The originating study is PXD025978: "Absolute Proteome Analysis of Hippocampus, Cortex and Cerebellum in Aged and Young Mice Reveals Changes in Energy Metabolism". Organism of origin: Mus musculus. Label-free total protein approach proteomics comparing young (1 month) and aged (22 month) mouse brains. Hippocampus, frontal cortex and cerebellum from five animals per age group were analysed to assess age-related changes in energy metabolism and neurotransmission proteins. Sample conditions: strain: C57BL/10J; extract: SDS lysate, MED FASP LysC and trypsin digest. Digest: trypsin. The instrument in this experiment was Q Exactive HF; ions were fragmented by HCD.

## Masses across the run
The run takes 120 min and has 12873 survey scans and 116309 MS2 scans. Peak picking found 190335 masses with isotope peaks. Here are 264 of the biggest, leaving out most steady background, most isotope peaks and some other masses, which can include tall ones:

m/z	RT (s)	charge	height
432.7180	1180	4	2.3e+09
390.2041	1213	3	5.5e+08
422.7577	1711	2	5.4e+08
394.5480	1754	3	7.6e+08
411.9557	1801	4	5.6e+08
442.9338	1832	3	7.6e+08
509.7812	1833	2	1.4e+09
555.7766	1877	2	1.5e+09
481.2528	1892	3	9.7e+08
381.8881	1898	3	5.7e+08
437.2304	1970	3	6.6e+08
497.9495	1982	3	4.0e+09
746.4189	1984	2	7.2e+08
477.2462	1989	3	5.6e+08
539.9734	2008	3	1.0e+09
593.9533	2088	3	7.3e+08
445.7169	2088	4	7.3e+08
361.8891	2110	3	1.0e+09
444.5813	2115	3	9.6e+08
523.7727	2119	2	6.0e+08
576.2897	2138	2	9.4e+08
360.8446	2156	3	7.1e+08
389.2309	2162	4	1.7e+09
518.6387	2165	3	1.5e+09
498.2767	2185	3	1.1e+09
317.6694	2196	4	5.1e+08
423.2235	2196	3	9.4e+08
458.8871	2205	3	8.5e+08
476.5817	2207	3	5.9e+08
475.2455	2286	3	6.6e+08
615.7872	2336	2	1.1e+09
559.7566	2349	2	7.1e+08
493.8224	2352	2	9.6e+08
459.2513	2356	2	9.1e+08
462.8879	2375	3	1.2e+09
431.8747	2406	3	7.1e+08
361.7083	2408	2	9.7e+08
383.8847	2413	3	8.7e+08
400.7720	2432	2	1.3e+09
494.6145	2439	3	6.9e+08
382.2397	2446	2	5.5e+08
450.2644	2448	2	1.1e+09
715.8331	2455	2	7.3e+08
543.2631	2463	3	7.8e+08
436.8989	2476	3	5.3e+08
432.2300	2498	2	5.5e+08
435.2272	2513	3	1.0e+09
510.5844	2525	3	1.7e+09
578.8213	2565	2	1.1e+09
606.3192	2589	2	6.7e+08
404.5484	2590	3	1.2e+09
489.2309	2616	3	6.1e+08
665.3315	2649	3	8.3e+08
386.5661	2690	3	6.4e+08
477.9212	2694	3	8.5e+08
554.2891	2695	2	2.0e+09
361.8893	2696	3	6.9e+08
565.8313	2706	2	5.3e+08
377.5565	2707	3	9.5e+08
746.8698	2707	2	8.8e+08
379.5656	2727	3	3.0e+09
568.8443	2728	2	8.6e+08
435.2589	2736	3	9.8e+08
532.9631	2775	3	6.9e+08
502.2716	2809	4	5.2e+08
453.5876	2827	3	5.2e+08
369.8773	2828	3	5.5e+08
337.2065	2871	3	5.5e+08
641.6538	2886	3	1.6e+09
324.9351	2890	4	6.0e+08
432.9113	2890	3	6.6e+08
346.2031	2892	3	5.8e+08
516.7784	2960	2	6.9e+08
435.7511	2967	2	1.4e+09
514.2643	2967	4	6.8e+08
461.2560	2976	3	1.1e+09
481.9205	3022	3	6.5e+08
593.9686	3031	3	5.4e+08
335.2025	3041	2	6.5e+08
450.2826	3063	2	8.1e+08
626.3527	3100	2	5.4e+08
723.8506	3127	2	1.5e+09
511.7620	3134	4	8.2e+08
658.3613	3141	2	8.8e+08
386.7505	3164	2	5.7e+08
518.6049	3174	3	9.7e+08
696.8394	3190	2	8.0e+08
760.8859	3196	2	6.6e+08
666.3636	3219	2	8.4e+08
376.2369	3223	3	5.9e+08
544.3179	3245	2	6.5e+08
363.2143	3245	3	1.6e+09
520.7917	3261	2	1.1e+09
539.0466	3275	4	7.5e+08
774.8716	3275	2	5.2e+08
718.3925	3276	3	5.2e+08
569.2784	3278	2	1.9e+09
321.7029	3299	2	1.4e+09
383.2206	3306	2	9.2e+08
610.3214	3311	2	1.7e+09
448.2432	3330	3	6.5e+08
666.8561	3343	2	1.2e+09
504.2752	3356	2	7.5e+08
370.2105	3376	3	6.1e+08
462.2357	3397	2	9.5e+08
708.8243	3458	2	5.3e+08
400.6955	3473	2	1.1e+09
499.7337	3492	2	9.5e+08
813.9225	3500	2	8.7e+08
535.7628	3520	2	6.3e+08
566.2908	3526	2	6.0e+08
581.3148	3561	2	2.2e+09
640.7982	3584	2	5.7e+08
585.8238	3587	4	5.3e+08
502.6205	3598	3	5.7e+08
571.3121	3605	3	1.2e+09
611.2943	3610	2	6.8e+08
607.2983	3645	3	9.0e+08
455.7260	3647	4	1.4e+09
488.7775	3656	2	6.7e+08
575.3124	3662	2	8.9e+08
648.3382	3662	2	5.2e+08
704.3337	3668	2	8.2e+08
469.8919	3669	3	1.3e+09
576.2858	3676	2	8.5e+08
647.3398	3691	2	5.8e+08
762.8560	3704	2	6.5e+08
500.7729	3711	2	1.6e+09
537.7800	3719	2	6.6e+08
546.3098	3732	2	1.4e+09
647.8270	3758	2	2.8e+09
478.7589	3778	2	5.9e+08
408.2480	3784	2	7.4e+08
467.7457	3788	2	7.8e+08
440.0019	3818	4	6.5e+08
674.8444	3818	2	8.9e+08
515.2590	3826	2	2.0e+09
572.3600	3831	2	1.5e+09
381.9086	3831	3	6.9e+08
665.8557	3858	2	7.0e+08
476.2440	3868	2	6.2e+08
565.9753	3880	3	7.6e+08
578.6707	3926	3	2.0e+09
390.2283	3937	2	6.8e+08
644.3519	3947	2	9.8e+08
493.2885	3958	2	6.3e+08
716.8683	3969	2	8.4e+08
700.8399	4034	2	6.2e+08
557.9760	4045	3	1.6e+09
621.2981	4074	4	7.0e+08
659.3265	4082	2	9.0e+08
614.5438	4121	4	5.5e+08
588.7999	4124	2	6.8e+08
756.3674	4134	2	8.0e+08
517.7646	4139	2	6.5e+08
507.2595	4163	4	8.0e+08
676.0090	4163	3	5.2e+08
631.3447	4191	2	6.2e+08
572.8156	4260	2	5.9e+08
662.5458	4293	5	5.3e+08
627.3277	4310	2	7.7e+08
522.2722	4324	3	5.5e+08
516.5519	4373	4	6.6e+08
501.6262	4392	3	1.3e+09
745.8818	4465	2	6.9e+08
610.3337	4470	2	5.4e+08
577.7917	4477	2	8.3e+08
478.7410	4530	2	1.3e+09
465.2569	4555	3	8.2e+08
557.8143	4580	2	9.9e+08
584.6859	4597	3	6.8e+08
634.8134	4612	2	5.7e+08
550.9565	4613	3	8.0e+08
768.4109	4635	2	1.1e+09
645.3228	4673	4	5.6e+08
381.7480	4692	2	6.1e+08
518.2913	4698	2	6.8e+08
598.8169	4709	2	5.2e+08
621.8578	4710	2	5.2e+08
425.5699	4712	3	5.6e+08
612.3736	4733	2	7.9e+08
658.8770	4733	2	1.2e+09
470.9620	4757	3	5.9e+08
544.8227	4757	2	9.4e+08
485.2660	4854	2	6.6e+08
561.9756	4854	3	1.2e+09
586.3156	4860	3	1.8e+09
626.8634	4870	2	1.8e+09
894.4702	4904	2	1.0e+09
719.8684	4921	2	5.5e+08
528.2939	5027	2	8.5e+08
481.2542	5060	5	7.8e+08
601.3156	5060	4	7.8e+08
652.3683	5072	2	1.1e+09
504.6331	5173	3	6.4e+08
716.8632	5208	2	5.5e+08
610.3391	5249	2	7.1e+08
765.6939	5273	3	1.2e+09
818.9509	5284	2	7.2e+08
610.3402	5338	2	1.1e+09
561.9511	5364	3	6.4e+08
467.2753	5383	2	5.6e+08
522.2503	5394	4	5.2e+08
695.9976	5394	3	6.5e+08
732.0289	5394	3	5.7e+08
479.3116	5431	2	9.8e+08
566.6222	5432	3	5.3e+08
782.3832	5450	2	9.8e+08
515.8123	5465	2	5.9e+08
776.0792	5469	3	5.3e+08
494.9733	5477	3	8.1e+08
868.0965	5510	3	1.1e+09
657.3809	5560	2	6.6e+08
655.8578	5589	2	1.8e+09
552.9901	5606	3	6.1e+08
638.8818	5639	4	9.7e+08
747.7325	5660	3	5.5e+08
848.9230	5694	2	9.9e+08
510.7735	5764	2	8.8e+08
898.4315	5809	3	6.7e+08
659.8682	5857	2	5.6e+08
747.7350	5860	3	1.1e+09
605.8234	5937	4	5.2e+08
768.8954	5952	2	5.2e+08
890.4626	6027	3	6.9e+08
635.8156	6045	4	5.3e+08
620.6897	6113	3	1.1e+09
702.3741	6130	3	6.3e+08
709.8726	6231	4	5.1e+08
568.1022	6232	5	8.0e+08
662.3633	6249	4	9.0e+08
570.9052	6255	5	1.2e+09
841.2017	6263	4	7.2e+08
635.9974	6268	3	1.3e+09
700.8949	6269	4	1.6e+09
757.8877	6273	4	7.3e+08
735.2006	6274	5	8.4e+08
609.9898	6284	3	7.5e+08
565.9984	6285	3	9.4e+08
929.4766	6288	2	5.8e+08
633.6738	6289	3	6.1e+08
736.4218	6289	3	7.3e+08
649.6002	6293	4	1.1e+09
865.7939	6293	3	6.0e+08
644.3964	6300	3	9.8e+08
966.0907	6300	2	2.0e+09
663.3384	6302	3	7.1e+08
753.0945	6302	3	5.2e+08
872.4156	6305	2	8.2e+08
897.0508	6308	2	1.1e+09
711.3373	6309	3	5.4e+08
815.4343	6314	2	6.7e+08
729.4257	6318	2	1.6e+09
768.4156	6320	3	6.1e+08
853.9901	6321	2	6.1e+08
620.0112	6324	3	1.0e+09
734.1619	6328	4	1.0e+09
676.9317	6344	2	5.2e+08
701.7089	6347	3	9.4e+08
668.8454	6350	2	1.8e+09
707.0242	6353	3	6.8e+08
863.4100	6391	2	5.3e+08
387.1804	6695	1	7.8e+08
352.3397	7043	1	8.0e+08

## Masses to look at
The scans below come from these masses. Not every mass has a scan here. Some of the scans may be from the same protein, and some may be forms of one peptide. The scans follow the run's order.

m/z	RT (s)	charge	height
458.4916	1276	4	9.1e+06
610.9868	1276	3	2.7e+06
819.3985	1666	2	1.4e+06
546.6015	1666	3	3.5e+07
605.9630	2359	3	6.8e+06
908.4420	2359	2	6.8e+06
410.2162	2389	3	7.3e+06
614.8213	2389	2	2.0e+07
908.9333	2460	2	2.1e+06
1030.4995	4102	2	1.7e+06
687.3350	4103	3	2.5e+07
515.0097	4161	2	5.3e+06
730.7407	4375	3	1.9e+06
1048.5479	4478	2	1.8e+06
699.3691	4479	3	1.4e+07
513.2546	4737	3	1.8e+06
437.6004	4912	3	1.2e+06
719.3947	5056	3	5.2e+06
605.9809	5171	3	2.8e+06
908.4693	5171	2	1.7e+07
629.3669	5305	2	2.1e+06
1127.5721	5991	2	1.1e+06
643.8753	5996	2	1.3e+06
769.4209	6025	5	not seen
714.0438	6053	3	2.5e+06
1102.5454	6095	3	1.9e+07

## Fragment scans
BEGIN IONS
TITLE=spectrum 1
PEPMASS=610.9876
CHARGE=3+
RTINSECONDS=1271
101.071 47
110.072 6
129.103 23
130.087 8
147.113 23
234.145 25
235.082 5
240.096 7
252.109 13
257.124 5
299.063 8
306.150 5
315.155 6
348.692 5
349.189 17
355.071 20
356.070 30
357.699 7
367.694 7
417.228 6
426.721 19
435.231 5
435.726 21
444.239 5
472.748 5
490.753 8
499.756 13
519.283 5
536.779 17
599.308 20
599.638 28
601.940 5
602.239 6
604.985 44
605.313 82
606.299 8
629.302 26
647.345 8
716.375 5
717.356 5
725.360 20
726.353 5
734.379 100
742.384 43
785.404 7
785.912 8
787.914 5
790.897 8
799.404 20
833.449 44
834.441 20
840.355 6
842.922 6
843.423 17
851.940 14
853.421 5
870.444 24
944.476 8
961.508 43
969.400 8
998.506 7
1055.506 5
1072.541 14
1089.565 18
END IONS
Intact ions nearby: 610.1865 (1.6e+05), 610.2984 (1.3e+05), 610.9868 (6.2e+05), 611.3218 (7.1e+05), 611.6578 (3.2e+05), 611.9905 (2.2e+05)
Interpretation: QQRDTIQQVSQRESK, probability 0.99
From: Oxidation resistance protein 1 (Oxr1, Q4KMM3)
Ions assigned: 101.071 [a_1] | 129.103 [y_1-H2O] | 130.087 [y_1-NH3] | 147.113 [y_1] | 234.145 [y_2] | 240.096 [b_2-NH3] | 257.124 [b_2] | 306.150 [b_5-H2O++] | 315.155 [b_5++] | 367.694 [y_6++] | 417.228 [y_7++] | 426.721 [b_7-H2O++] | 435.726 [b_7++] | 472.748 [y_8-NH3++] | 490.753 [b_8-H2O++] | 499.756 [b_8++] | 536.779 [y_9-NH3++] | 604.985 [p-H2O+++] | 605.313 [p-NH3+++] | 629.302 [b_5] | 647.345 [y_5] | 716.375 [y_6-H2O] | 717.356 [y_6-NH3] | 725.360 [b_6-NH3] | 734.379 [y_6] | 742.384 [b_6] | 787.914 [y_13++] | 790.897 [b_13-NH3++] | 799.404 [b_13++] | 833.449 [y_7] | 842.922 [b_14++] | 851.940 [y_14++] | 853.421 [b_7-NH3] | 870.444 [b_7] | 944.476 [y_8-NH3] | 961.508 [y_8] | 998.506 [b_8] | 1072.541 [y_9-NH3] | 1089.565 [y_9]

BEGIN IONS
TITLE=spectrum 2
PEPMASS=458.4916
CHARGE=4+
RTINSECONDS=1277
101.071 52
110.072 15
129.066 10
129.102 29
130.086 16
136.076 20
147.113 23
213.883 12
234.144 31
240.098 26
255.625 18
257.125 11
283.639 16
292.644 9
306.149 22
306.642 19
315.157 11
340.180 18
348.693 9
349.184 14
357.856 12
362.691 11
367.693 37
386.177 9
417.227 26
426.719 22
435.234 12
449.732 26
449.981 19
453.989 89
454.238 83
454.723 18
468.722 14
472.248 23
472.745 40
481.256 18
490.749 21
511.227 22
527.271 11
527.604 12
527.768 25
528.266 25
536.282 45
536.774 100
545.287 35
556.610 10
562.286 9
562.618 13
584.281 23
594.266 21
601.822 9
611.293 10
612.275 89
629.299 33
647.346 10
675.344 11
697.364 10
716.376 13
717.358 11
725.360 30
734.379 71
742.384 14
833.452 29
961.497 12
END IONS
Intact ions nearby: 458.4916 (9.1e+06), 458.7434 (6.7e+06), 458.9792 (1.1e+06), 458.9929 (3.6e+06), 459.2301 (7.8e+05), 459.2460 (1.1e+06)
Same neutral mass as scan 1, in a different charge state and at about the same time. The peaks in common include scan 1's y_1, y_2, y_5, y_6, y_6++, y_7, y_7++ and y_8.
Interpretation: QQRDTIQQVSQRESK, probability 0.99
From: Oxidation resistance protein 1 (Oxr1, Q4KMM3)
Ions assigned: 101.071 [a_1] | 129.102 [y_1-H2O] | 130.086 [y_1-NH3] | 147.113 [y_1] | 234.144 [y_2] | 240.098 [b_2-NH3] | 255.625 [b_4-H2O++] | 257.125 [b_2] | 306.149 [b_5-H2O++] | 306.642 [b_5-NH3++] | 315.157 [b_5++] | 362.691 [b_6-H2O++] | 367.693 [y_6++] | 417.227 [y_7++] | 426.719 [b_7-H2O++] | 435.234 [y_11+++] | 453.989 [p-H2O++++] | 454.238 [p-NH3++++] | 472.248 [y_8-H2O++] | 472.745 [y_8-NH3++] | 481.256 [y_8++] | 490.749 [b_8-H2O++] | 511.227 [b_4-NH3] | 536.282 [y_9-H2O++] | 536.774 [y_9-NH3++] | 545.287 [y_9++] | 562.286 [b_14+++] | 562.618 [b_14+++ iso1] | 601.822 [y_10++] | 611.293 [b_5-H2O] | 612.275 [b_5-NH3] | 629.299 [b_5] | 647.346 [y_5] | 717.358 [y_6-NH3] | 725.360 [b_6-NH3] | 734.379 [y_6] | 742.384 [b_6] | 833.452 [y_7] | 961.497 [y_8]

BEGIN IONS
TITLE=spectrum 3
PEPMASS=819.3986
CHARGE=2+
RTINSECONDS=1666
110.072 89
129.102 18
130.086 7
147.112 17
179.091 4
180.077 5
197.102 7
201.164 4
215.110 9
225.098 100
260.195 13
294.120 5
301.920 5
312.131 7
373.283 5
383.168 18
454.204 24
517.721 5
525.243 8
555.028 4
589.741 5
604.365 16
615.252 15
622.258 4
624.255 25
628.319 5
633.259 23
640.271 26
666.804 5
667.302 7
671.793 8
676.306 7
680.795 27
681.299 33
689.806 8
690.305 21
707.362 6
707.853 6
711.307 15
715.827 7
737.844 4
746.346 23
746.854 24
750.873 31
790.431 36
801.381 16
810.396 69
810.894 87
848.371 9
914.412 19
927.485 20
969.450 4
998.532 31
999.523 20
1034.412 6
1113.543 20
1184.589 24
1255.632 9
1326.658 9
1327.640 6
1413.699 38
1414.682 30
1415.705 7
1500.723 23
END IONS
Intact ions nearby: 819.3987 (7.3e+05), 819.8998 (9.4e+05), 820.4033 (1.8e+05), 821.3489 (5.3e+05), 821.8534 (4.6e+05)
Interpretation: HSSAAADAHGEGSSLLK, probability 0.99
From: Oxidation resistance protein 1 (Oxr1, Q4KMM3)
Ions assigned: 110.072 [Imm-H] | 129.102 [y_1-H2O] | 130.086 [y_1-NH3] | 147.112 [y_1] | 197.102 [a_2] | 225.098 [b_2] | 260.195 [y_2] | 294.120 [b_3-H2O] | 312.131 [b_3] | 373.283 [y_3] | 383.168 [b_4] | 454.204 [b_5] | 517.721 [b_11++] | 525.243 [b_6] | 589.741 [b_13++] | 604.365 [y_6] | 622.258 [b_7-H2O] | 624.255 [b_14-H2O++] | 628.319 [y_13++] | 633.259 [b_14++] | 640.271 [b_7] | 680.795 [b_15-H2O++] | 681.299 [b_15-H2O++ iso1] | 689.806 [b_15++] | 707.362 [y_15++] | 711.307 [b_8] | 746.346 [b_16++] | 746.854 [b_16++ iso1] | 750.873 [y_16++] | 790.431 [y_8] | 810.396 [p-H2O++] | 810.894 [p-NH3++] | 848.371 [b_9] | 927.485 [y_9] | 998.532 [y_10] | 1034.412 [b_11] | 1113.543 [y_11] | 1184.589 [y_12] | 1255.632 [y_13] | 1326.658 [y_14] | 1413.699 [y_15] | 1500.723 [y_16]

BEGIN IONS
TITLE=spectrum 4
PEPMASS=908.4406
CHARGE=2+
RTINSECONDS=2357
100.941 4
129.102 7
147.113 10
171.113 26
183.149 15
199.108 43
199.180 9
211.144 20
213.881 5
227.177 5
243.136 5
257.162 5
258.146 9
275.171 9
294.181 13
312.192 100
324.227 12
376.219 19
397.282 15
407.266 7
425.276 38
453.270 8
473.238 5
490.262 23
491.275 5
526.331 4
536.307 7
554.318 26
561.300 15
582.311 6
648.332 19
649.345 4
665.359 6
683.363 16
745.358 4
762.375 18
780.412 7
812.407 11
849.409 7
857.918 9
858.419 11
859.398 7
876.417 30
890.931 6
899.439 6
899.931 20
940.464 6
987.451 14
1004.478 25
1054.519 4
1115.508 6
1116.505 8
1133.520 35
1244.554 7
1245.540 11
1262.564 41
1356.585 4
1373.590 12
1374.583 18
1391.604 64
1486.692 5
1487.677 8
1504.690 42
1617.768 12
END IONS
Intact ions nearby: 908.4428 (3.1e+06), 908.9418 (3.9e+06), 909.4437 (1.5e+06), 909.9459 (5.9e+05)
Interpretation: TPIIEEEQNNSANTQK, probability 0.99
From: Oxidation resistance protein 1 (Oxr1, Q4KMM3)
Ions assigned: 129.102 [y_1-H2O] | 147.113 [y_1] | 171.113 [a_2] | 183.149 [int PI-CO] | 199.108 [b_2] | 199.180 [int II-CO] | 211.144 [int PI] | 227.177 [int II] | 243.136 [int IE] | 257.162 [y_2-H2O] | 258.146 [y_2-NH3] | 275.171 [y_2] | 294.181 [b_3-H2O] | 312.192 [b_3] | 324.227 [int PII] | 376.219 [y_3] | 397.282 [a_4] | 407.266 [b_4-H2O] | 425.276 [b_4] | 453.270 [int PIIE] | 473.238 [y_4-NH3] | 490.262 [y_4] | 536.307 [b_5-H2O] | 554.318 [b_5] | 561.300 [y_5] | 582.311 [int PIIEE] | 648.332 [y_6] | 683.363 [b_6] | 762.375 [y_7] | 812.407 [b_7] | 849.409 [y_15-NH3++] | 857.918 [y_15++] | 858.419 [y_15++ iso1] | 859.398 [y_8-NH3] | 876.417 [y_8] | 899.439 [p-H2O++] | 899.931 [p-NH3++] | 940.464 [b_8] | 987.451 [y_9-NH3] | 1004.478 [y_9] | 1115.508 [y_10-H2O] | 1133.520 [y_10] | 1244.554 [y_11-H2O] | 1245.540 [y_11-NH3] | 1262.564 [y_11] | 1373.590 [y_12-H2O] | 1374.583 [y_12-NH3] | 1391.604 [y_12] | 1486.692 [y_13-H2O] | 1504.690 [y_13] | 1617.768 [y_14]

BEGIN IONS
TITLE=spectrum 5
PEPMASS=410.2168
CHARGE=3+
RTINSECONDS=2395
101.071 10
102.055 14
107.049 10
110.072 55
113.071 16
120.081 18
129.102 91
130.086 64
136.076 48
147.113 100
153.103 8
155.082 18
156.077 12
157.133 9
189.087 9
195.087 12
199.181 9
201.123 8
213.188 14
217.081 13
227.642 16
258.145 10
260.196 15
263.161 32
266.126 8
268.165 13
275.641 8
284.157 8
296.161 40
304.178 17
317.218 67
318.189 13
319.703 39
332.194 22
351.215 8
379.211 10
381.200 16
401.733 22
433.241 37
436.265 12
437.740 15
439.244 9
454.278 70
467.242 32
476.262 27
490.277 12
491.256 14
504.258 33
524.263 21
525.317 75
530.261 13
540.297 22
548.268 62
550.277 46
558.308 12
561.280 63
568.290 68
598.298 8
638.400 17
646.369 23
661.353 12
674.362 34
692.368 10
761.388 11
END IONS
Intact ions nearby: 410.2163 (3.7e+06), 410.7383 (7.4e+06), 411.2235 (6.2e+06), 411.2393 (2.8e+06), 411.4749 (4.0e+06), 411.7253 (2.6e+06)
Interpretation: RFYTIDTGQK, probability 0.99
From: Oxidation resistance protein 1 (Oxr1, Q4KMM3)
Ions assigned: 101.071 [Imm-Q] | 120.081 [Imm-F] | 129.102 [y_1-H2O] | 130.086 [y_1-NH3] | 136.076 [Imm-Y] | 147.113 [y_1] | 258.145 [y_2-NH3] | 266.126 [y_5-NH3++] | 275.641 [b_4-H2O++] | 304.178 [b_2] | 332.194 [y_3] | 433.241 [y_4] | 439.244 [a_3] | 467.242 [b_3] | 530.261 [y_5-H2O] | 540.297 [a_4] | 548.268 [y_5] | 550.277 [b_4-H2O] | 568.290 [b_4] | 661.353 [y_6]

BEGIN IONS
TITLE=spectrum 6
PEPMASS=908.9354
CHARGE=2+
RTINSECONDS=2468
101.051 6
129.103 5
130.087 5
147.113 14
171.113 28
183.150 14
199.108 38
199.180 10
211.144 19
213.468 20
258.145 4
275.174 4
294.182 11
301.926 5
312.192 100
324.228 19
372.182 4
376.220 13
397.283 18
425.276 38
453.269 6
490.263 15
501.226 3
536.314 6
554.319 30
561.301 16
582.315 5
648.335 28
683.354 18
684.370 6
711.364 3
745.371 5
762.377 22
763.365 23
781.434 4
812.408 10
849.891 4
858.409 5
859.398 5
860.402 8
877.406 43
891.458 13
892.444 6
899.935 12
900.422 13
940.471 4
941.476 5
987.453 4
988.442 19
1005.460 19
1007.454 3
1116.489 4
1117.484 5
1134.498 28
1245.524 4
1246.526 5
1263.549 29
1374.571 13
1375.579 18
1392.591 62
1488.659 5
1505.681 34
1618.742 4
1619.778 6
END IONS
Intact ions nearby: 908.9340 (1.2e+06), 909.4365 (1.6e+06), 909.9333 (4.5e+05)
Compared with scan 4, this peptide measures about 0.99 Da heavier. Recurring here: that scan's b_8, y_1, y_2, y_3, y_4, y_5, y_6 and y_7. Shifted by that mass: that scan's y_8 to 877.406, y_9 to 1005.460, y_10 to 1134.498, y_11 to 1263.549, y_12 to 1392.591.
Interpretation: TPIIEEEQN[Deamidated]NSANTQK, probability 0.70; alternatively TPIIEEEQNN[Deamidated]SANTQK, probability 0.25
Localization is not certain.
From: Oxidation resistance protein 1 (Oxr1, Q4KMM3)
Ions assigned under the best match: 129.103 [y_1-H2O] | 130.087 [y_1-NH3] | 147.113 [y_1] | 171.113 [a_2] | 183.150 [int PI-CO] | 199.108 [b_2] | 211.144 [int PI] | 258.145 [y_2-NH3] | 275.174 [y_2] | 294.182 [b_3-H2O] | 312.192 [b_3] | 324.228 [int PII] | 376.220 [y_3] | 397.283 [a_4] | 425.276 [b_4] | 453.269 [int PIIE] | 490.263 [y_4] | 536.314 [b_5-H2O] | 554.319 [b_5] | 561.301 [y_5] | 582.315 [int PIIEE] | 648.335 [y_6] | 683.354 [b_6] | 762.377 [y_7] | 812.408 [b_7] | 849.891 [y_15-NH3++] | 858.409 [y_15++] | 859.398 [y_8-H2O] | 877.406 [y_8] | 899.935 [p-H2O++] | 900.422 [p-NH3++] | 940.471 [b_8] | 941.476 [b_8 iso1] | 987.453 [y_9-H2O] | 988.442 [y_9-NH3] | 1005.460 [y_9] | 1116.489 [y_10-H2O] | 1117.484 [y_10-NH3] | 1134.498 [y_10] | 1245.524 [y_11-H2O] | 1246.526 [y_11-NH3] | 1263.549 [y_11] | 1374.571 [y_12-H2O] | 1375.579 [y_12-NH3] | 1392.591 [y_12] | 1488.659 [y_13-NH3] | 1505.681 [y_13] | 1618.742 [y_14]

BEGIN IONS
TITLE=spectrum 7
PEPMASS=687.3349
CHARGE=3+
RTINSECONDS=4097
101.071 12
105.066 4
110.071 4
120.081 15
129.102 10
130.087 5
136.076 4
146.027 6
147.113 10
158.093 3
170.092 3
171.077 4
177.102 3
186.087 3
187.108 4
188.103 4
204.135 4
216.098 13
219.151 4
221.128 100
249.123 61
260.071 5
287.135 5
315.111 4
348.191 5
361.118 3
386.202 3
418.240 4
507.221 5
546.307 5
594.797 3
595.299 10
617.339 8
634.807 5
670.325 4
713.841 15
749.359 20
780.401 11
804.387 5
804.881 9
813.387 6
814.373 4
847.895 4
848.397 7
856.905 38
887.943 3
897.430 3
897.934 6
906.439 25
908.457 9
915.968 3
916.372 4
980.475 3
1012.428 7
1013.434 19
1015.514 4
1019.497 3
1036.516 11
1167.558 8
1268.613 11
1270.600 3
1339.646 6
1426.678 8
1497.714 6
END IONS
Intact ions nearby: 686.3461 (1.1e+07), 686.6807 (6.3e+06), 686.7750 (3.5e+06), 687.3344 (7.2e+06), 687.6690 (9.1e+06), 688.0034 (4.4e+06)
Interpretation: TFVSQASATMQQYAQRDK, probability 0.99
From: Oxidation resistance protein 1 (Oxr1, Q4KMM3)
Ions assigned: 101.071 [Imm-Q] | 120.081 [Imm-F] | 129.102 [y_1-H2O] | 130.087 [y_1-NH3] | 136.076 [Imm-Y] | 147.113 [y_1] | 187.108 [int VS] | 188.103 [int SQ-CO] | 216.098 [int SQ] | 221.128 [a_2] | 249.123 [b_2] | 287.135 [int SQA] | 348.191 [b_3] | 386.202 [int VSQA] | 418.240 [y_3] | 617.339 [y_5] | 634.807 [y_10++] | 670.325 [y_11++] | 713.841 [y_12++] | 749.359 [y_13++] | 780.401 [y_6] | 804.387 [y_14-H2O++] | 804.881 [y_14-NH3++] | 813.387 [y_14++] | 847.895 [y_15-H2O++] | 848.397 [y_15-NH3++] | 856.905 [y_15++] | 897.430 [y_16-H2O++] | 897.934 [y_16-NH3++] | 906.439 [y_16++] | 908.457 [y_7] | 1019.497 [y_8-NH3] | 1036.516 [y_8] | 1167.558 [y_9] | 1268.613 [y_10] | 1339.646 [y_11] | 1426.678 [y_12] | 1497.714 [y_13]

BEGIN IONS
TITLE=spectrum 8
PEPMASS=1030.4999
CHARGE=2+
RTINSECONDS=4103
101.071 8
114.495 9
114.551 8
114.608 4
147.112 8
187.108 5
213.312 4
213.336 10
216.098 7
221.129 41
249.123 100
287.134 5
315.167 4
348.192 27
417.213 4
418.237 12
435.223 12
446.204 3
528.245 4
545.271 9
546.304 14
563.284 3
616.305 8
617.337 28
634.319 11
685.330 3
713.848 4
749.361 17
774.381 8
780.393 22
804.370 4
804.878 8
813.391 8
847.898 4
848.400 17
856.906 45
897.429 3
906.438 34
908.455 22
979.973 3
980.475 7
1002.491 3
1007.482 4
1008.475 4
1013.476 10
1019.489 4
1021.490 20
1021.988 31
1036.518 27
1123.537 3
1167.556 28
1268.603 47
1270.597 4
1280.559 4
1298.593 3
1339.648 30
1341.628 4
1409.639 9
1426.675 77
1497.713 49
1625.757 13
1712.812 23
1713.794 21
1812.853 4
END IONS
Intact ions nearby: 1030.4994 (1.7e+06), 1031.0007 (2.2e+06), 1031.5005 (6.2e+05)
Same neutral mass as scan 7, in a different charge state and at about the same time. Recurring here: that scan's y_11, y_12, y_12++, y_13, y_13++, y_14++, y_15++ and y_16++.
Interpretation: TFVSQASATMQQYAQRDK, probability 0.99
From: Oxidation resistance protein 1 (Oxr1, Q4KMM3)
Ions assigned: 101.071 [Imm-Q] | 147.112 [y_1] | 187.108 [int VS] | 216.098 [int SQ] | 221.129 [a_2] | 249.123 [b_2] | 287.134 [int SQA] | 315.167 [int VSQ] | 348.192 [b_3] | 417.213 [b_4-H2O] | 418.237 [y_3] | 435.223 [b_4] | 545.271 [b_5-H2O] | 546.304 [y_4] | 563.284 [b_5] | 616.305 [b_6-H2O] | 617.337 [y_5] | 634.319 [b_6] | 713.848 [y_12++] | 749.361 [y_13++] | 774.381 [b_8-H2O] | 780.393 [y_6] | 804.878 [y_14-NH3++] | 813.391 [y_14++] | 847.898 [y_15-H2O++] | 848.400 [y_15-NH3++] | 856.906 [y_15++] | 897.429 [y_16-H2O++] | 906.438 [y_16++] | 908.455 [y_7] | 979.973 [y_17++] | 980.475 [y_17++ iso1] | 1019.489 [y_8-NH3] | 1021.490 [p-H2O++] | 1021.988 [p-NH3++] | 1036.518 [y_8] | 1167.556 [y_9] | 1268.603 [y_10] | 1339.648 [y_11] | 1409.639 [y_12-NH3] | 1426.675 [y_12] | 1497.713 [y_13] | 1625.757 [y_14] | 1712.812 [y_15]

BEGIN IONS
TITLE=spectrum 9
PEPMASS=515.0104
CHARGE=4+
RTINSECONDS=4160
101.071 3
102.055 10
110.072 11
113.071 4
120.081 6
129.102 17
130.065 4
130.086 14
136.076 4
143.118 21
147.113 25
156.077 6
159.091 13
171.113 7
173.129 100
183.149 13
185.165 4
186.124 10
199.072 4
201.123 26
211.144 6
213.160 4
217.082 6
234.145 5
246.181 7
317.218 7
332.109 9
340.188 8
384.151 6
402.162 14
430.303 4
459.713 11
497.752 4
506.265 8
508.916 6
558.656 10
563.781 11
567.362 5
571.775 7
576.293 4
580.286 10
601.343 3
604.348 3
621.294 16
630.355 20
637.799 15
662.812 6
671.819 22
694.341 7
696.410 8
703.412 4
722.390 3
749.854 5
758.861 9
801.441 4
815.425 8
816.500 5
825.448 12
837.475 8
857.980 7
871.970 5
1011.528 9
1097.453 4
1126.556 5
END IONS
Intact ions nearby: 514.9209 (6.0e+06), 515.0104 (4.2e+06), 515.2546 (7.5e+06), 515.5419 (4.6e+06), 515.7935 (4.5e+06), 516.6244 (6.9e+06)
Interpretation: ESLPIELDQLSGRGSCHSK via the M+1 peak, probability 0.99
From: Oxidation resistance protein 1 (Oxr1, Q4KMM3)
Ions assigned: 101.071 [Imm-Q] | 102.055 [a_1] | 110.072 [Imm-H] | 129.102 [y_1-H2O] | 130.086 [y_1-NH3] | 147.113 [y_1] | 199.072 [b_2-H2O] | 217.082 [b_2] | 234.145 [y_2] | 340.188 [int PIE] | 459.713 [y_9++] | 571.775 [y_11-NH3++] | 576.293 [y_16+++] | 580.286 [y_11++] | 637.799 [y_12++] | 694.341 [y_13++] | 749.854 [y_14-H2O++] | 758.861 [y_14++]

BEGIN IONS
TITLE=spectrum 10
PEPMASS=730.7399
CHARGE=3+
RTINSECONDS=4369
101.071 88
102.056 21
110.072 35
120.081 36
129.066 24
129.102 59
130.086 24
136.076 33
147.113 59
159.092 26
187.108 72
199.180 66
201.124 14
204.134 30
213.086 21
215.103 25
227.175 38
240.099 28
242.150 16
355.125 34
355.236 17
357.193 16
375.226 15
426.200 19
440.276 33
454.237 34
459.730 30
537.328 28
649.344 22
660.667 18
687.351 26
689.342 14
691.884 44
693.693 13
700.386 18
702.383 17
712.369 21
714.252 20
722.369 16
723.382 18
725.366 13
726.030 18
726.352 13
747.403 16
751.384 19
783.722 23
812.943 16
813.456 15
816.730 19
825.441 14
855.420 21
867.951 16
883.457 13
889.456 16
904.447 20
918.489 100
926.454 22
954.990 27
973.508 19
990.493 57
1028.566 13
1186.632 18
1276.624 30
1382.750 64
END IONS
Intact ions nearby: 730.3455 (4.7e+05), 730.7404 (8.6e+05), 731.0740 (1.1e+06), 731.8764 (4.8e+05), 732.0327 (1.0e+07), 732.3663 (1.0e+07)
Interpretation: LLQPDLQPVSASQLYPRHK, probability 0.99
From: Dynactin subunit 4 (Dctn4, Q8CBY8)
Ions assigned: 101.071 [Imm-Q] | 110.072 [Imm-H] | 129.102 [y_1-H2O] | 130.086 [y_1-NH3] | 136.076 [Imm-Y] | 147.113 [y_1] | 199.180 [a_2] | 227.175 [b_2] | 355.236 [b_3] | 440.276 [y_3] | 537.328 [y_4] | 691.884 [y_12++] | 700.386 [y_5] | 747.403 [y_13-NH3++] | 918.489 [y_16++] | 973.508 [y_17-H2O++] | 1028.566 [y_8] | 1186.632 [y_10] | 1382.750 [y_12]

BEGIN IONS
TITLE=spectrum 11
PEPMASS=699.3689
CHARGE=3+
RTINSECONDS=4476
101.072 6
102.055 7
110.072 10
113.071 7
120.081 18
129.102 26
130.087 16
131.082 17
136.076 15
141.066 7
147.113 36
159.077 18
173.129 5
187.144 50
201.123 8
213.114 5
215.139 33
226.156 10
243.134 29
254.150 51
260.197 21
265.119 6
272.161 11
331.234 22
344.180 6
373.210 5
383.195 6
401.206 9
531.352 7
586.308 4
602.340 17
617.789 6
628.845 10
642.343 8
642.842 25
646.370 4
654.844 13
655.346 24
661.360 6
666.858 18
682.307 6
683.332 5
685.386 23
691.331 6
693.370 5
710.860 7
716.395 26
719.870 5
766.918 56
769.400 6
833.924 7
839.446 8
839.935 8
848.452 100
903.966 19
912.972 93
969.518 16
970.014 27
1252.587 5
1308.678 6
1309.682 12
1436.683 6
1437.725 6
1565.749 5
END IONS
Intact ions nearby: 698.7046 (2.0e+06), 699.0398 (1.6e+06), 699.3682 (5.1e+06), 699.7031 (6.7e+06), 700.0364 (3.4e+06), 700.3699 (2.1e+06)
Interpretation: GTIEYTVESRDSLNSIALK, probability 0.99
From: Oxidation resistance protein 1 (Oxr1, Q4KMM3)
Ions assigned: 102.055 [Imm-E] | 129.102 [y_1-H2O] | 130.087 [y_1-NH3] | 131.082 [a_2] | 136.076 [Imm-Y] | 141.066 [b_2-H2O] | 147.113 [y_1] | 159.077 [b_2] | 173.129 [int TV-CO] | 187.144 [int TI-CO] | 201.123 [int TV] | 215.139 [int TI] | 243.134 [int IE] | 254.150 [b_3-H2O] | 260.197 [y_2] | 265.119 [int YT] | 272.161 [b_3] | 331.234 [y_3] | 344.180 [int TIE] | 373.210 [a_4] | 383.195 [b_4-H2O] | 401.206 [b_4] | 531.352 [y_5] | 602.340 [y_11++] | 617.789 [b_11-NH3++] | 666.858 [y_12++] | 693.370 [p-H2O+++] | 716.395 [y_13++] | 766.918 [y_14++] | 839.446 [y_15-H2O++] | 839.935 [y_15-NH3++] | 848.452 [y_15++] | 903.966 [y_16-H2O++] | 912.972 [y_16++] | 969.518 [y_17++] | 970.014 [y_17++ iso1] | 1565.749 [b_14]

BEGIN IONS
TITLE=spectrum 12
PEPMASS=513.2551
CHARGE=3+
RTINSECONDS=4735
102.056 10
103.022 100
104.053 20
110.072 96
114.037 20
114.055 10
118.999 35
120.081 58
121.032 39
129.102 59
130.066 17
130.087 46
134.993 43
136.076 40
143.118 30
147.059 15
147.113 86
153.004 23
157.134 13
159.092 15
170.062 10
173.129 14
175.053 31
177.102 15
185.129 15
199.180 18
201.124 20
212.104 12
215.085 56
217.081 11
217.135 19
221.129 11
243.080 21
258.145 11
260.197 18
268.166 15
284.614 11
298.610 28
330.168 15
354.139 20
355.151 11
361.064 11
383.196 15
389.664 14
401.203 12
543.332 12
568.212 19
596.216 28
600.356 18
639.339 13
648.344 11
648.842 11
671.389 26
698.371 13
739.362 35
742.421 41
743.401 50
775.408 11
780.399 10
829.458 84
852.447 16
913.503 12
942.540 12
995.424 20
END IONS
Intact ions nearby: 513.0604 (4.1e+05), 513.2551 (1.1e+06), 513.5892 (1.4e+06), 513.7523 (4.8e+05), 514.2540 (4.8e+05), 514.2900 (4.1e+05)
Interpretation: unassigned

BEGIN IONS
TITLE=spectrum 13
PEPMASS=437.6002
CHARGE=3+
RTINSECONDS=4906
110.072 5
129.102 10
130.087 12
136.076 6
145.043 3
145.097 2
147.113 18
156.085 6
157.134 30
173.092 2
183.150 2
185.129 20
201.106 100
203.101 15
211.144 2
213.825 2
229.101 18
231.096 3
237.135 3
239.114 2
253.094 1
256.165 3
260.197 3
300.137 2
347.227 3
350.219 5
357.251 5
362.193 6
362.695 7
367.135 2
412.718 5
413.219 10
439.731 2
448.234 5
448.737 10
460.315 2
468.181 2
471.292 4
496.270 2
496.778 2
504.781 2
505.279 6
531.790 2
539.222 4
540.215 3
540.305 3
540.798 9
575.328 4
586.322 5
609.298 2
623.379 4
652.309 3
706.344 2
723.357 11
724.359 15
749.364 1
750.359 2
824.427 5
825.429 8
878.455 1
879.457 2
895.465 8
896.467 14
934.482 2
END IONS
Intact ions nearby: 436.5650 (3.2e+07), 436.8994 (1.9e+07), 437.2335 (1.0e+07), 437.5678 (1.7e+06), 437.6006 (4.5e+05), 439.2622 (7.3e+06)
Interpretation: VHIPGAIYLSIK, probability 0.90
From: Zinc finger ZZ-type and EF-hand domain-containing protein 1 (Zzef1, Q5SSH7)
Ions assigned: 110.072 [Imm-H] | 129.102 [y_1-H2O] | 130.087 [y_1-NH3] | 136.076 [Imm-Y] | 147.113 [y_1] | 237.135 [b_2] | 260.197 [y_2] | 347.227 [y_3] | 350.219 [b_3] | 460.315 [y_4] | 575.328 [b_6] | 623.379 [y_5]

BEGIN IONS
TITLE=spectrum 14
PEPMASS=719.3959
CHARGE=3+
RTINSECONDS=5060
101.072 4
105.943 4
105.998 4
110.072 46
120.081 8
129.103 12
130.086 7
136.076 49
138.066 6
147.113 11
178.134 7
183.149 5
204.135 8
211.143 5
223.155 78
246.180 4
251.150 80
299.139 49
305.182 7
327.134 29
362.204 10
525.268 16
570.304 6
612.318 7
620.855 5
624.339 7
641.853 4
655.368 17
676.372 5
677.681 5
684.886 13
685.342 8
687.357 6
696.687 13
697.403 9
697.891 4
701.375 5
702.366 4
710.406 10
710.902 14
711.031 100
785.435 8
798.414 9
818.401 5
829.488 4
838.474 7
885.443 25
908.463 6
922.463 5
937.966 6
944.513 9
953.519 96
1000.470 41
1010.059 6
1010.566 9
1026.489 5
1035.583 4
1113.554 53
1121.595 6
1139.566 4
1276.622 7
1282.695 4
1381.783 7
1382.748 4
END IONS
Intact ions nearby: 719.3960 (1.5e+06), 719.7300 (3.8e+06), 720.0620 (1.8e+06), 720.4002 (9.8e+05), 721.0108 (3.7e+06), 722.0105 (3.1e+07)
Interpretation: HLPPRTIGYPWTLVYGTGK, probability 0.99
From: Oxidation resistance protein 1 (Oxr1, Q4KMM3)
Ions assigned: 110.072 [Imm-H] | 129.103 [y_1-H2O] | 130.086 [y_1-NH3] | 136.076 [Imm-Y] | 147.113 [y_1] | 183.149 [int LP-CO] | 204.135 [y_2] | 211.143 [int LP] | 223.155 [a_2] | 251.150 [b_2] | 305.182 [y_3] | 362.204 [y_4] | 525.268 [y_5] | 624.339 [y_6] | 701.375 [b_12-H2O++] | 838.474 [y_8] | 944.513 [y_17-H2O++] | 953.519 [y_17++] | 1010.059 [y_18++] | 1010.566 [y_18++ iso1] | 1035.583 [b_9] | 1121.595 [y_10]

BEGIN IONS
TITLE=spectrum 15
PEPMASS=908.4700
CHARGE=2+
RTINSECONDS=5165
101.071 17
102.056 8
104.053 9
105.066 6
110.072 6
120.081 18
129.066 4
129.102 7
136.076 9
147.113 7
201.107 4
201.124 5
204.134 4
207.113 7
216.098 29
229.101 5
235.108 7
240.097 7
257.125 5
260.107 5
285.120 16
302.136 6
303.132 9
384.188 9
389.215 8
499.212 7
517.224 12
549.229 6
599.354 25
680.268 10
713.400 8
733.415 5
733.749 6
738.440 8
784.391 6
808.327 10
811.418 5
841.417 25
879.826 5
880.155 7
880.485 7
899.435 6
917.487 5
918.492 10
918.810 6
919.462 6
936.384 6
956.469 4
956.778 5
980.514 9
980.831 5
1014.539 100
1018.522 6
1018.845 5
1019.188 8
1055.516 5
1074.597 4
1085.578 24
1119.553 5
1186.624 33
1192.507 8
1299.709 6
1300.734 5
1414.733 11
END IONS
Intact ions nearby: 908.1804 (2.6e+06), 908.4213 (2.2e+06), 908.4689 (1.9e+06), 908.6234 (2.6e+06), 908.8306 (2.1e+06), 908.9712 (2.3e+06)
Interpretation: SQSVDITAPGFNPLGGAGK, probability 0.99
From: Oxidation resistance protein 1 (Oxr1, Q4KMM3)
Ions assigned: 101.071 [Imm-Q] | 120.081 [Imm-F] | 129.066 [int GA] | 129.102 [y_1-H2O] | 147.113 [y_1] | 204.134 [y_2] | 216.098 [b_2] | 285.120 [b_3-H2O] | 302.136 [int SVD] | 303.132 [b_3] | 384.188 [b_4-H2O] | 389.215 [y_5] | 499.212 [b_5-H2O] | 517.224 [b_5] | 599.354 [y_7] | 713.400 [y_8] | 784.391 [b_8-H2O] | 917.487 [y_10] | 956.469 [b_10] | 1014.539 [y_11] | 1085.578 [y_12] | 1186.624 [y_13] | 1299.709 [y_14] | 1414.733 [y_15]

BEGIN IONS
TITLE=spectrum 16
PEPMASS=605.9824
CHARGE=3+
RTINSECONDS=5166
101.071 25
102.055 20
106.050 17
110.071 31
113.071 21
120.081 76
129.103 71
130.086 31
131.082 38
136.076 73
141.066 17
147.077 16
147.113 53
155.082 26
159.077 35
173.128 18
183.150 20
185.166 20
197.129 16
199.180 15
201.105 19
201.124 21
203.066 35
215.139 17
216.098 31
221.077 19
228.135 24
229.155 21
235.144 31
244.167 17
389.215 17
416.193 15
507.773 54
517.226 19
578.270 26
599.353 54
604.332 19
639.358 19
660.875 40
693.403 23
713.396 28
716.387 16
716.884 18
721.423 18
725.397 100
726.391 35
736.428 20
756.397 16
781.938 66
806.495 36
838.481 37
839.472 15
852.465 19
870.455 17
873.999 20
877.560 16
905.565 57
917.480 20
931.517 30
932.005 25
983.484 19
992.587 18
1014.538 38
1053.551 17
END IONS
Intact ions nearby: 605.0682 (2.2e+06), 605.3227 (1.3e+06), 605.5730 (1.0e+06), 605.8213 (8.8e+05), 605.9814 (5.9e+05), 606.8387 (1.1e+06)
Same neutral mass as scan 15, at another charge and at about the same time. The peaks in common include scan 15's b_2, b_5, y_1, y_5, y_7, y_8, y_10 and y_11.
Interpretation: SQSVDITAPGFNPLGGAGK, probability 0.90
From: Oxidation resistance protein 1 (Oxr1, Q4KMM3)
Ions assigned: 101.071 [Imm-Q] | 120.081 [Imm-F] | 129.103 [y_1-H2O] | 130.086 [y_1-NH3] | 147.113 [y_1] | 216.098 [b_2] | 228.135 [int LGG] | 389.215 [y_5] | 416.193 [int PGFN] | 507.773 [y_11++] | 517.226 [b_5] | 599.353 [y_7] | 713.396 [y_8] | 917.480 [y_10] | 1014.538 [y_11]

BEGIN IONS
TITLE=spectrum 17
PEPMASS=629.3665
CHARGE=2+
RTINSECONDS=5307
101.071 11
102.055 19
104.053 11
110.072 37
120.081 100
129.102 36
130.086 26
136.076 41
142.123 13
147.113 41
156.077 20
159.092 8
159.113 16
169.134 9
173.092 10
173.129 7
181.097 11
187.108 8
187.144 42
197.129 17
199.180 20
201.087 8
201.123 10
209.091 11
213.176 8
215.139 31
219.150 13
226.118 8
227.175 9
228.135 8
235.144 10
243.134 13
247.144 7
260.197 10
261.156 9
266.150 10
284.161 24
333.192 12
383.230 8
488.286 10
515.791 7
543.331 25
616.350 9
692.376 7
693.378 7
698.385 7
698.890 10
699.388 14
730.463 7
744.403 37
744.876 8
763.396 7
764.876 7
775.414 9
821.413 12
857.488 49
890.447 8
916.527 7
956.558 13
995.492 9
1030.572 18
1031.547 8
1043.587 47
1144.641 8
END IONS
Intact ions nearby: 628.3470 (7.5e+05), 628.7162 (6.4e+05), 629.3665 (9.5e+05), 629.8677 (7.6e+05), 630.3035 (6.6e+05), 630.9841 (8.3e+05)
Interpretation: LTSVLNSPLWK, probability 0.99
From: Zinc finger ZZ-type and EF-hand domain-containing protein 1 (Zzef1, Q5SSH7)
Ions assigned: 129.102 [y_1-H2O] | 130.086 [y_1-NH3] | 147.113 [y_1] | 159.092 [Imm-W] | 187.144 [a_2] | 197.129 [b_2-H2O] | 215.139 [b_2] | 284.161 [b_3-H2O] | 333.192 [y_2] | 383.230 [b_4-H2O] | 543.331 [y_4] | 744.403 [y_6] | 857.488 [y_7] | 956.558 [y_8] | 1043.587 [y_9] | 1144.641 [y_10]

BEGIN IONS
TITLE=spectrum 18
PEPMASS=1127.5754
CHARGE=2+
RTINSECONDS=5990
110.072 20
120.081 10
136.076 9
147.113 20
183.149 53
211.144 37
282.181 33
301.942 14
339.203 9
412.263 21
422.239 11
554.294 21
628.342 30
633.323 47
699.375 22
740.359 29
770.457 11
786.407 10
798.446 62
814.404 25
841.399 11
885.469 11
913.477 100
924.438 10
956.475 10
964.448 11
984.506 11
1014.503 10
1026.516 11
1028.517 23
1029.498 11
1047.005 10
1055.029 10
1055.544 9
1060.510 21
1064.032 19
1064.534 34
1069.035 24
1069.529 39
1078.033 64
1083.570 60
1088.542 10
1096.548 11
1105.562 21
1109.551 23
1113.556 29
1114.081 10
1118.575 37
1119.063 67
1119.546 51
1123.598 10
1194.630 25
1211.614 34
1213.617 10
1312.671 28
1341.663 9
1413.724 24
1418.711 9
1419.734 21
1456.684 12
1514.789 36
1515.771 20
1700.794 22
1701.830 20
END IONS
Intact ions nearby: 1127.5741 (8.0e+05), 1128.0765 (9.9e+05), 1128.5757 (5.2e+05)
Interpretation: not identified

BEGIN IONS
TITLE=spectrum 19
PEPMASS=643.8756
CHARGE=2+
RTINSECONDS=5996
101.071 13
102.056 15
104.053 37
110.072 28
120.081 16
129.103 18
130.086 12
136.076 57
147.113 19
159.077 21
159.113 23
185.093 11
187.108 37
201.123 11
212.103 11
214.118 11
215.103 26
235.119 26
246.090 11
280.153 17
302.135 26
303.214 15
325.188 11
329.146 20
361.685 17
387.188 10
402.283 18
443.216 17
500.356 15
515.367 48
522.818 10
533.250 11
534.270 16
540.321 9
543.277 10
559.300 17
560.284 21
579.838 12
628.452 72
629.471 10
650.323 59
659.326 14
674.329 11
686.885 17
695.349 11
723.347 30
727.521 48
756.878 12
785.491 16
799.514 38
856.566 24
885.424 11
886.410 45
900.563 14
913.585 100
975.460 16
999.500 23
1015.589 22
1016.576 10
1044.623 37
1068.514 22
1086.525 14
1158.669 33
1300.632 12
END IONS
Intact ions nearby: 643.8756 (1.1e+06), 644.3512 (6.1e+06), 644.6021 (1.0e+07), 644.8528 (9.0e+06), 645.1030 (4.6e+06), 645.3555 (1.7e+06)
Interpretation: TGLDTPVLMVIK, probability 0.90
From: Oxidation resistance protein 1 (Oxr1, Q4KMM3)
Ions assigned: 104.053 [Imm-M] | 129.103 [y_1-H2O] | 130.086 [y_1-NH3] | 147.113 [y_1] | 159.077 [b_2] | 387.188 [b_4] | 799.514 [y_7] | 900.563 [y_8] | 1015.589 [y_9]

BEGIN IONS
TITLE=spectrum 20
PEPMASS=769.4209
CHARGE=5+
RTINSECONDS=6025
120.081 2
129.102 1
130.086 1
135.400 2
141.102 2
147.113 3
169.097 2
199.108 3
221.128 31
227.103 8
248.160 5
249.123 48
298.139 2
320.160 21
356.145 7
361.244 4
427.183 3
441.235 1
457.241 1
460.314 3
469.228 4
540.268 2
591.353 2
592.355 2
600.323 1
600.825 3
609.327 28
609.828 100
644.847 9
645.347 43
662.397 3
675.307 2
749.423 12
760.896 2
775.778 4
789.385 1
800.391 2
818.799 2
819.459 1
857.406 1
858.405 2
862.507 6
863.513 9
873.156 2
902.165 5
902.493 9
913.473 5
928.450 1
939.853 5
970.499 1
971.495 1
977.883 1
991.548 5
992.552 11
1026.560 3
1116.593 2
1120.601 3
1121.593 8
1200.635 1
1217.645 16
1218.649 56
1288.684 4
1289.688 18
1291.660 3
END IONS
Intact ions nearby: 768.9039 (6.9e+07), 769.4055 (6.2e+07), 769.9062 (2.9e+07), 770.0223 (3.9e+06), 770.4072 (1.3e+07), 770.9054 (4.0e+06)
Interpretation: unidentified
Seems to contain ions of: TFAPEEISAMVLTK, charge 2, m/z 768.90; its peaks: 147.113 [y_1] | 248.160 [y_2] | 249.123 [b_2] | 320.160 [b_3] | 361.244 [y_3] | 460.314 [y_4] | 591.353 [y_5] | 749.423 [y_7] | 862.507 [y_8] | 991.548 [y_9] | 1217.645 [y_11] | 1288.684 [y_12]

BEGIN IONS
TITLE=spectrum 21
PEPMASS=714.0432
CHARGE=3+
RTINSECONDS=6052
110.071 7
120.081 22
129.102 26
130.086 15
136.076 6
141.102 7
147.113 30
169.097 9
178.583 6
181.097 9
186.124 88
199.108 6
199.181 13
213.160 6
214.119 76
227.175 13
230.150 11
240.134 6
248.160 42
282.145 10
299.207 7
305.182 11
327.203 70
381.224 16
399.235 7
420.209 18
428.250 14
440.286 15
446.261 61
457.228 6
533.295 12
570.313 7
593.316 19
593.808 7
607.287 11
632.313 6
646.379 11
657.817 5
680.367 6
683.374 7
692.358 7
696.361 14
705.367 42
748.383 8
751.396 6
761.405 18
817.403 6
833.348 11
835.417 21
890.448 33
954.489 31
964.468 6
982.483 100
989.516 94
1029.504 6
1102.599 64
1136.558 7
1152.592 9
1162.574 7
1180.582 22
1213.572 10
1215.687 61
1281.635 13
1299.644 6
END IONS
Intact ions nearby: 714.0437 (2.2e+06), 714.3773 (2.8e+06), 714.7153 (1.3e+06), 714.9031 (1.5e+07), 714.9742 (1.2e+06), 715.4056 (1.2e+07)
Interpretation: GTVSGVLLVTPN[Deamidated]NIMFDPHK, probability 0.25; alternatively GTVSGVLLVTPNN[Deamidated]IMFDPHK, probability 0.25; alternatively another sequence or form, probability 0.50
Localization is not certain.
From: Oxidation resistance protein 1 (Oxr1, Q4KMM3), if the peptide is right
Ions assigned under the best match: 110.071 [Imm-H] | 120.081 [Imm-F] | 129.102 [y_1-H2O] | 130.086 [y_1-NH3] | 147.113 [y_1] | 230.150 [a_3] | 240.134 [b_3-H2O] | 381.224 [y_3] | 607.287 [y_10++] | 657.817 [y_11++] | 1213.572 [y_10]

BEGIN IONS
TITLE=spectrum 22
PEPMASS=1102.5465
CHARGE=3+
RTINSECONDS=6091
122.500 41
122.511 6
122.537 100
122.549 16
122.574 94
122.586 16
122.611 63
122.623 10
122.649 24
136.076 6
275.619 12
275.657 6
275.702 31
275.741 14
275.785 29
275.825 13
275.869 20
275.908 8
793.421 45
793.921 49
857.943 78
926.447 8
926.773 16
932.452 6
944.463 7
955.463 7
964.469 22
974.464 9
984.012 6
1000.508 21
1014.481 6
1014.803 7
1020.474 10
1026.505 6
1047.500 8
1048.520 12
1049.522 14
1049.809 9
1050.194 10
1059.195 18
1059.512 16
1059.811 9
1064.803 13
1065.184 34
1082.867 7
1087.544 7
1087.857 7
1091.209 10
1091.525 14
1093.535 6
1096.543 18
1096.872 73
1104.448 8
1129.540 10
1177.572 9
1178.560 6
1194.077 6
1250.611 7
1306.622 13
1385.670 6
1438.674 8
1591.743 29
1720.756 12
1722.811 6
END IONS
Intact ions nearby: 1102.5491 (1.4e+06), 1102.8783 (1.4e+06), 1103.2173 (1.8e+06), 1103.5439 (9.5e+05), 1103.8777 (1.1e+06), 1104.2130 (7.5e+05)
Interpretation: unknown

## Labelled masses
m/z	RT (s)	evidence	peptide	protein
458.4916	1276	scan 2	QQRDTIQQVSQRESK	Oxr1
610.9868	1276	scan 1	QQRDTIQQVSQRESK	Oxr1
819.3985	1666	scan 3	HSSAAADAHGEGSSLLK	Oxr1
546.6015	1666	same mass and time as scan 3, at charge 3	HSSAAADAHGEGSSLLK	Oxr1
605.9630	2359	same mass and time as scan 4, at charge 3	TPIIEEEQNNSANTQK	Oxr1
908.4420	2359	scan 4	TPIIEEEQNNSANTQK	Oxr1
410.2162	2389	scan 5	RFYTIDTGQK	Oxr1
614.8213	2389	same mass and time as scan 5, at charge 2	RFYTIDTGQK	Oxr1
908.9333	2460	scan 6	TPIIEEEQN[Deamidated]NSANTQK (site uncertain)	Oxr1
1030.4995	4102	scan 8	TFVSQASATMQQYAQRDK	Oxr1
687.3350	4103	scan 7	TFVSQASATMQQYAQRDK	Oxr1
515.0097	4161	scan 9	ESLPIELDQLSGRGSCHSK via the M+1 peak	Oxr1
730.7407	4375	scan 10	LLQPDLQPVSASQLYPRHK	Dctn4
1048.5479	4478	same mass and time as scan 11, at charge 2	GTIEYTVESRDSLNSIALK	Oxr1
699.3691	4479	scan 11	GTIEYTVESRDSLNSIALK	Oxr1
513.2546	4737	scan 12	unlabelled	-
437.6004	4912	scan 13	VHIPGAIYLSIK	Zzef1
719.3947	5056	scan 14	HLPPRTIGYPWTLVYGTGK	Oxr1
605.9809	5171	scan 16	SQSVDITAPGFNPLGGAGK	Oxr1
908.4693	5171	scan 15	SQSVDITAPGFNPLGGAGK	Oxr1
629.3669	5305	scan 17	LTSVLNSPLWK	Zzef1
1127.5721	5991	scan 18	unlabelled	-
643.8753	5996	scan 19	TGLDTPVLMVIK	Oxr1
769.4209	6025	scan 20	unlabelled	-
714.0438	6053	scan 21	GTVSGVLLVTPN[Deamidated]NIMFDPHK (only a guess)	Oxr1, if the peptide is right
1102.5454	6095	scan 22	unlabelled	-

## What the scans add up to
- Scans 1, 2, 3, 4, 5, 6, 7, 8, 9, 11, 14, 15, 16 and 19: 10 peptides of Oxidation resistance protein 1 (Oxr1, Q4KMM3). These scans cover residues 13-31, 44-59, 69-78, 96-114, 284-302, 509-540, 562-579, 718-736 and 749-760 of its 866 residues. Scan 21 may belong here too.
- Scans 13 and 17: 2 peptides of Zinc finger ZZ-type and EF-hand domain-containing protein 1 (Zzef1, Q5SSH7). These scans cover residues 1241-1251 and 2681-2692 of its 2924 residues.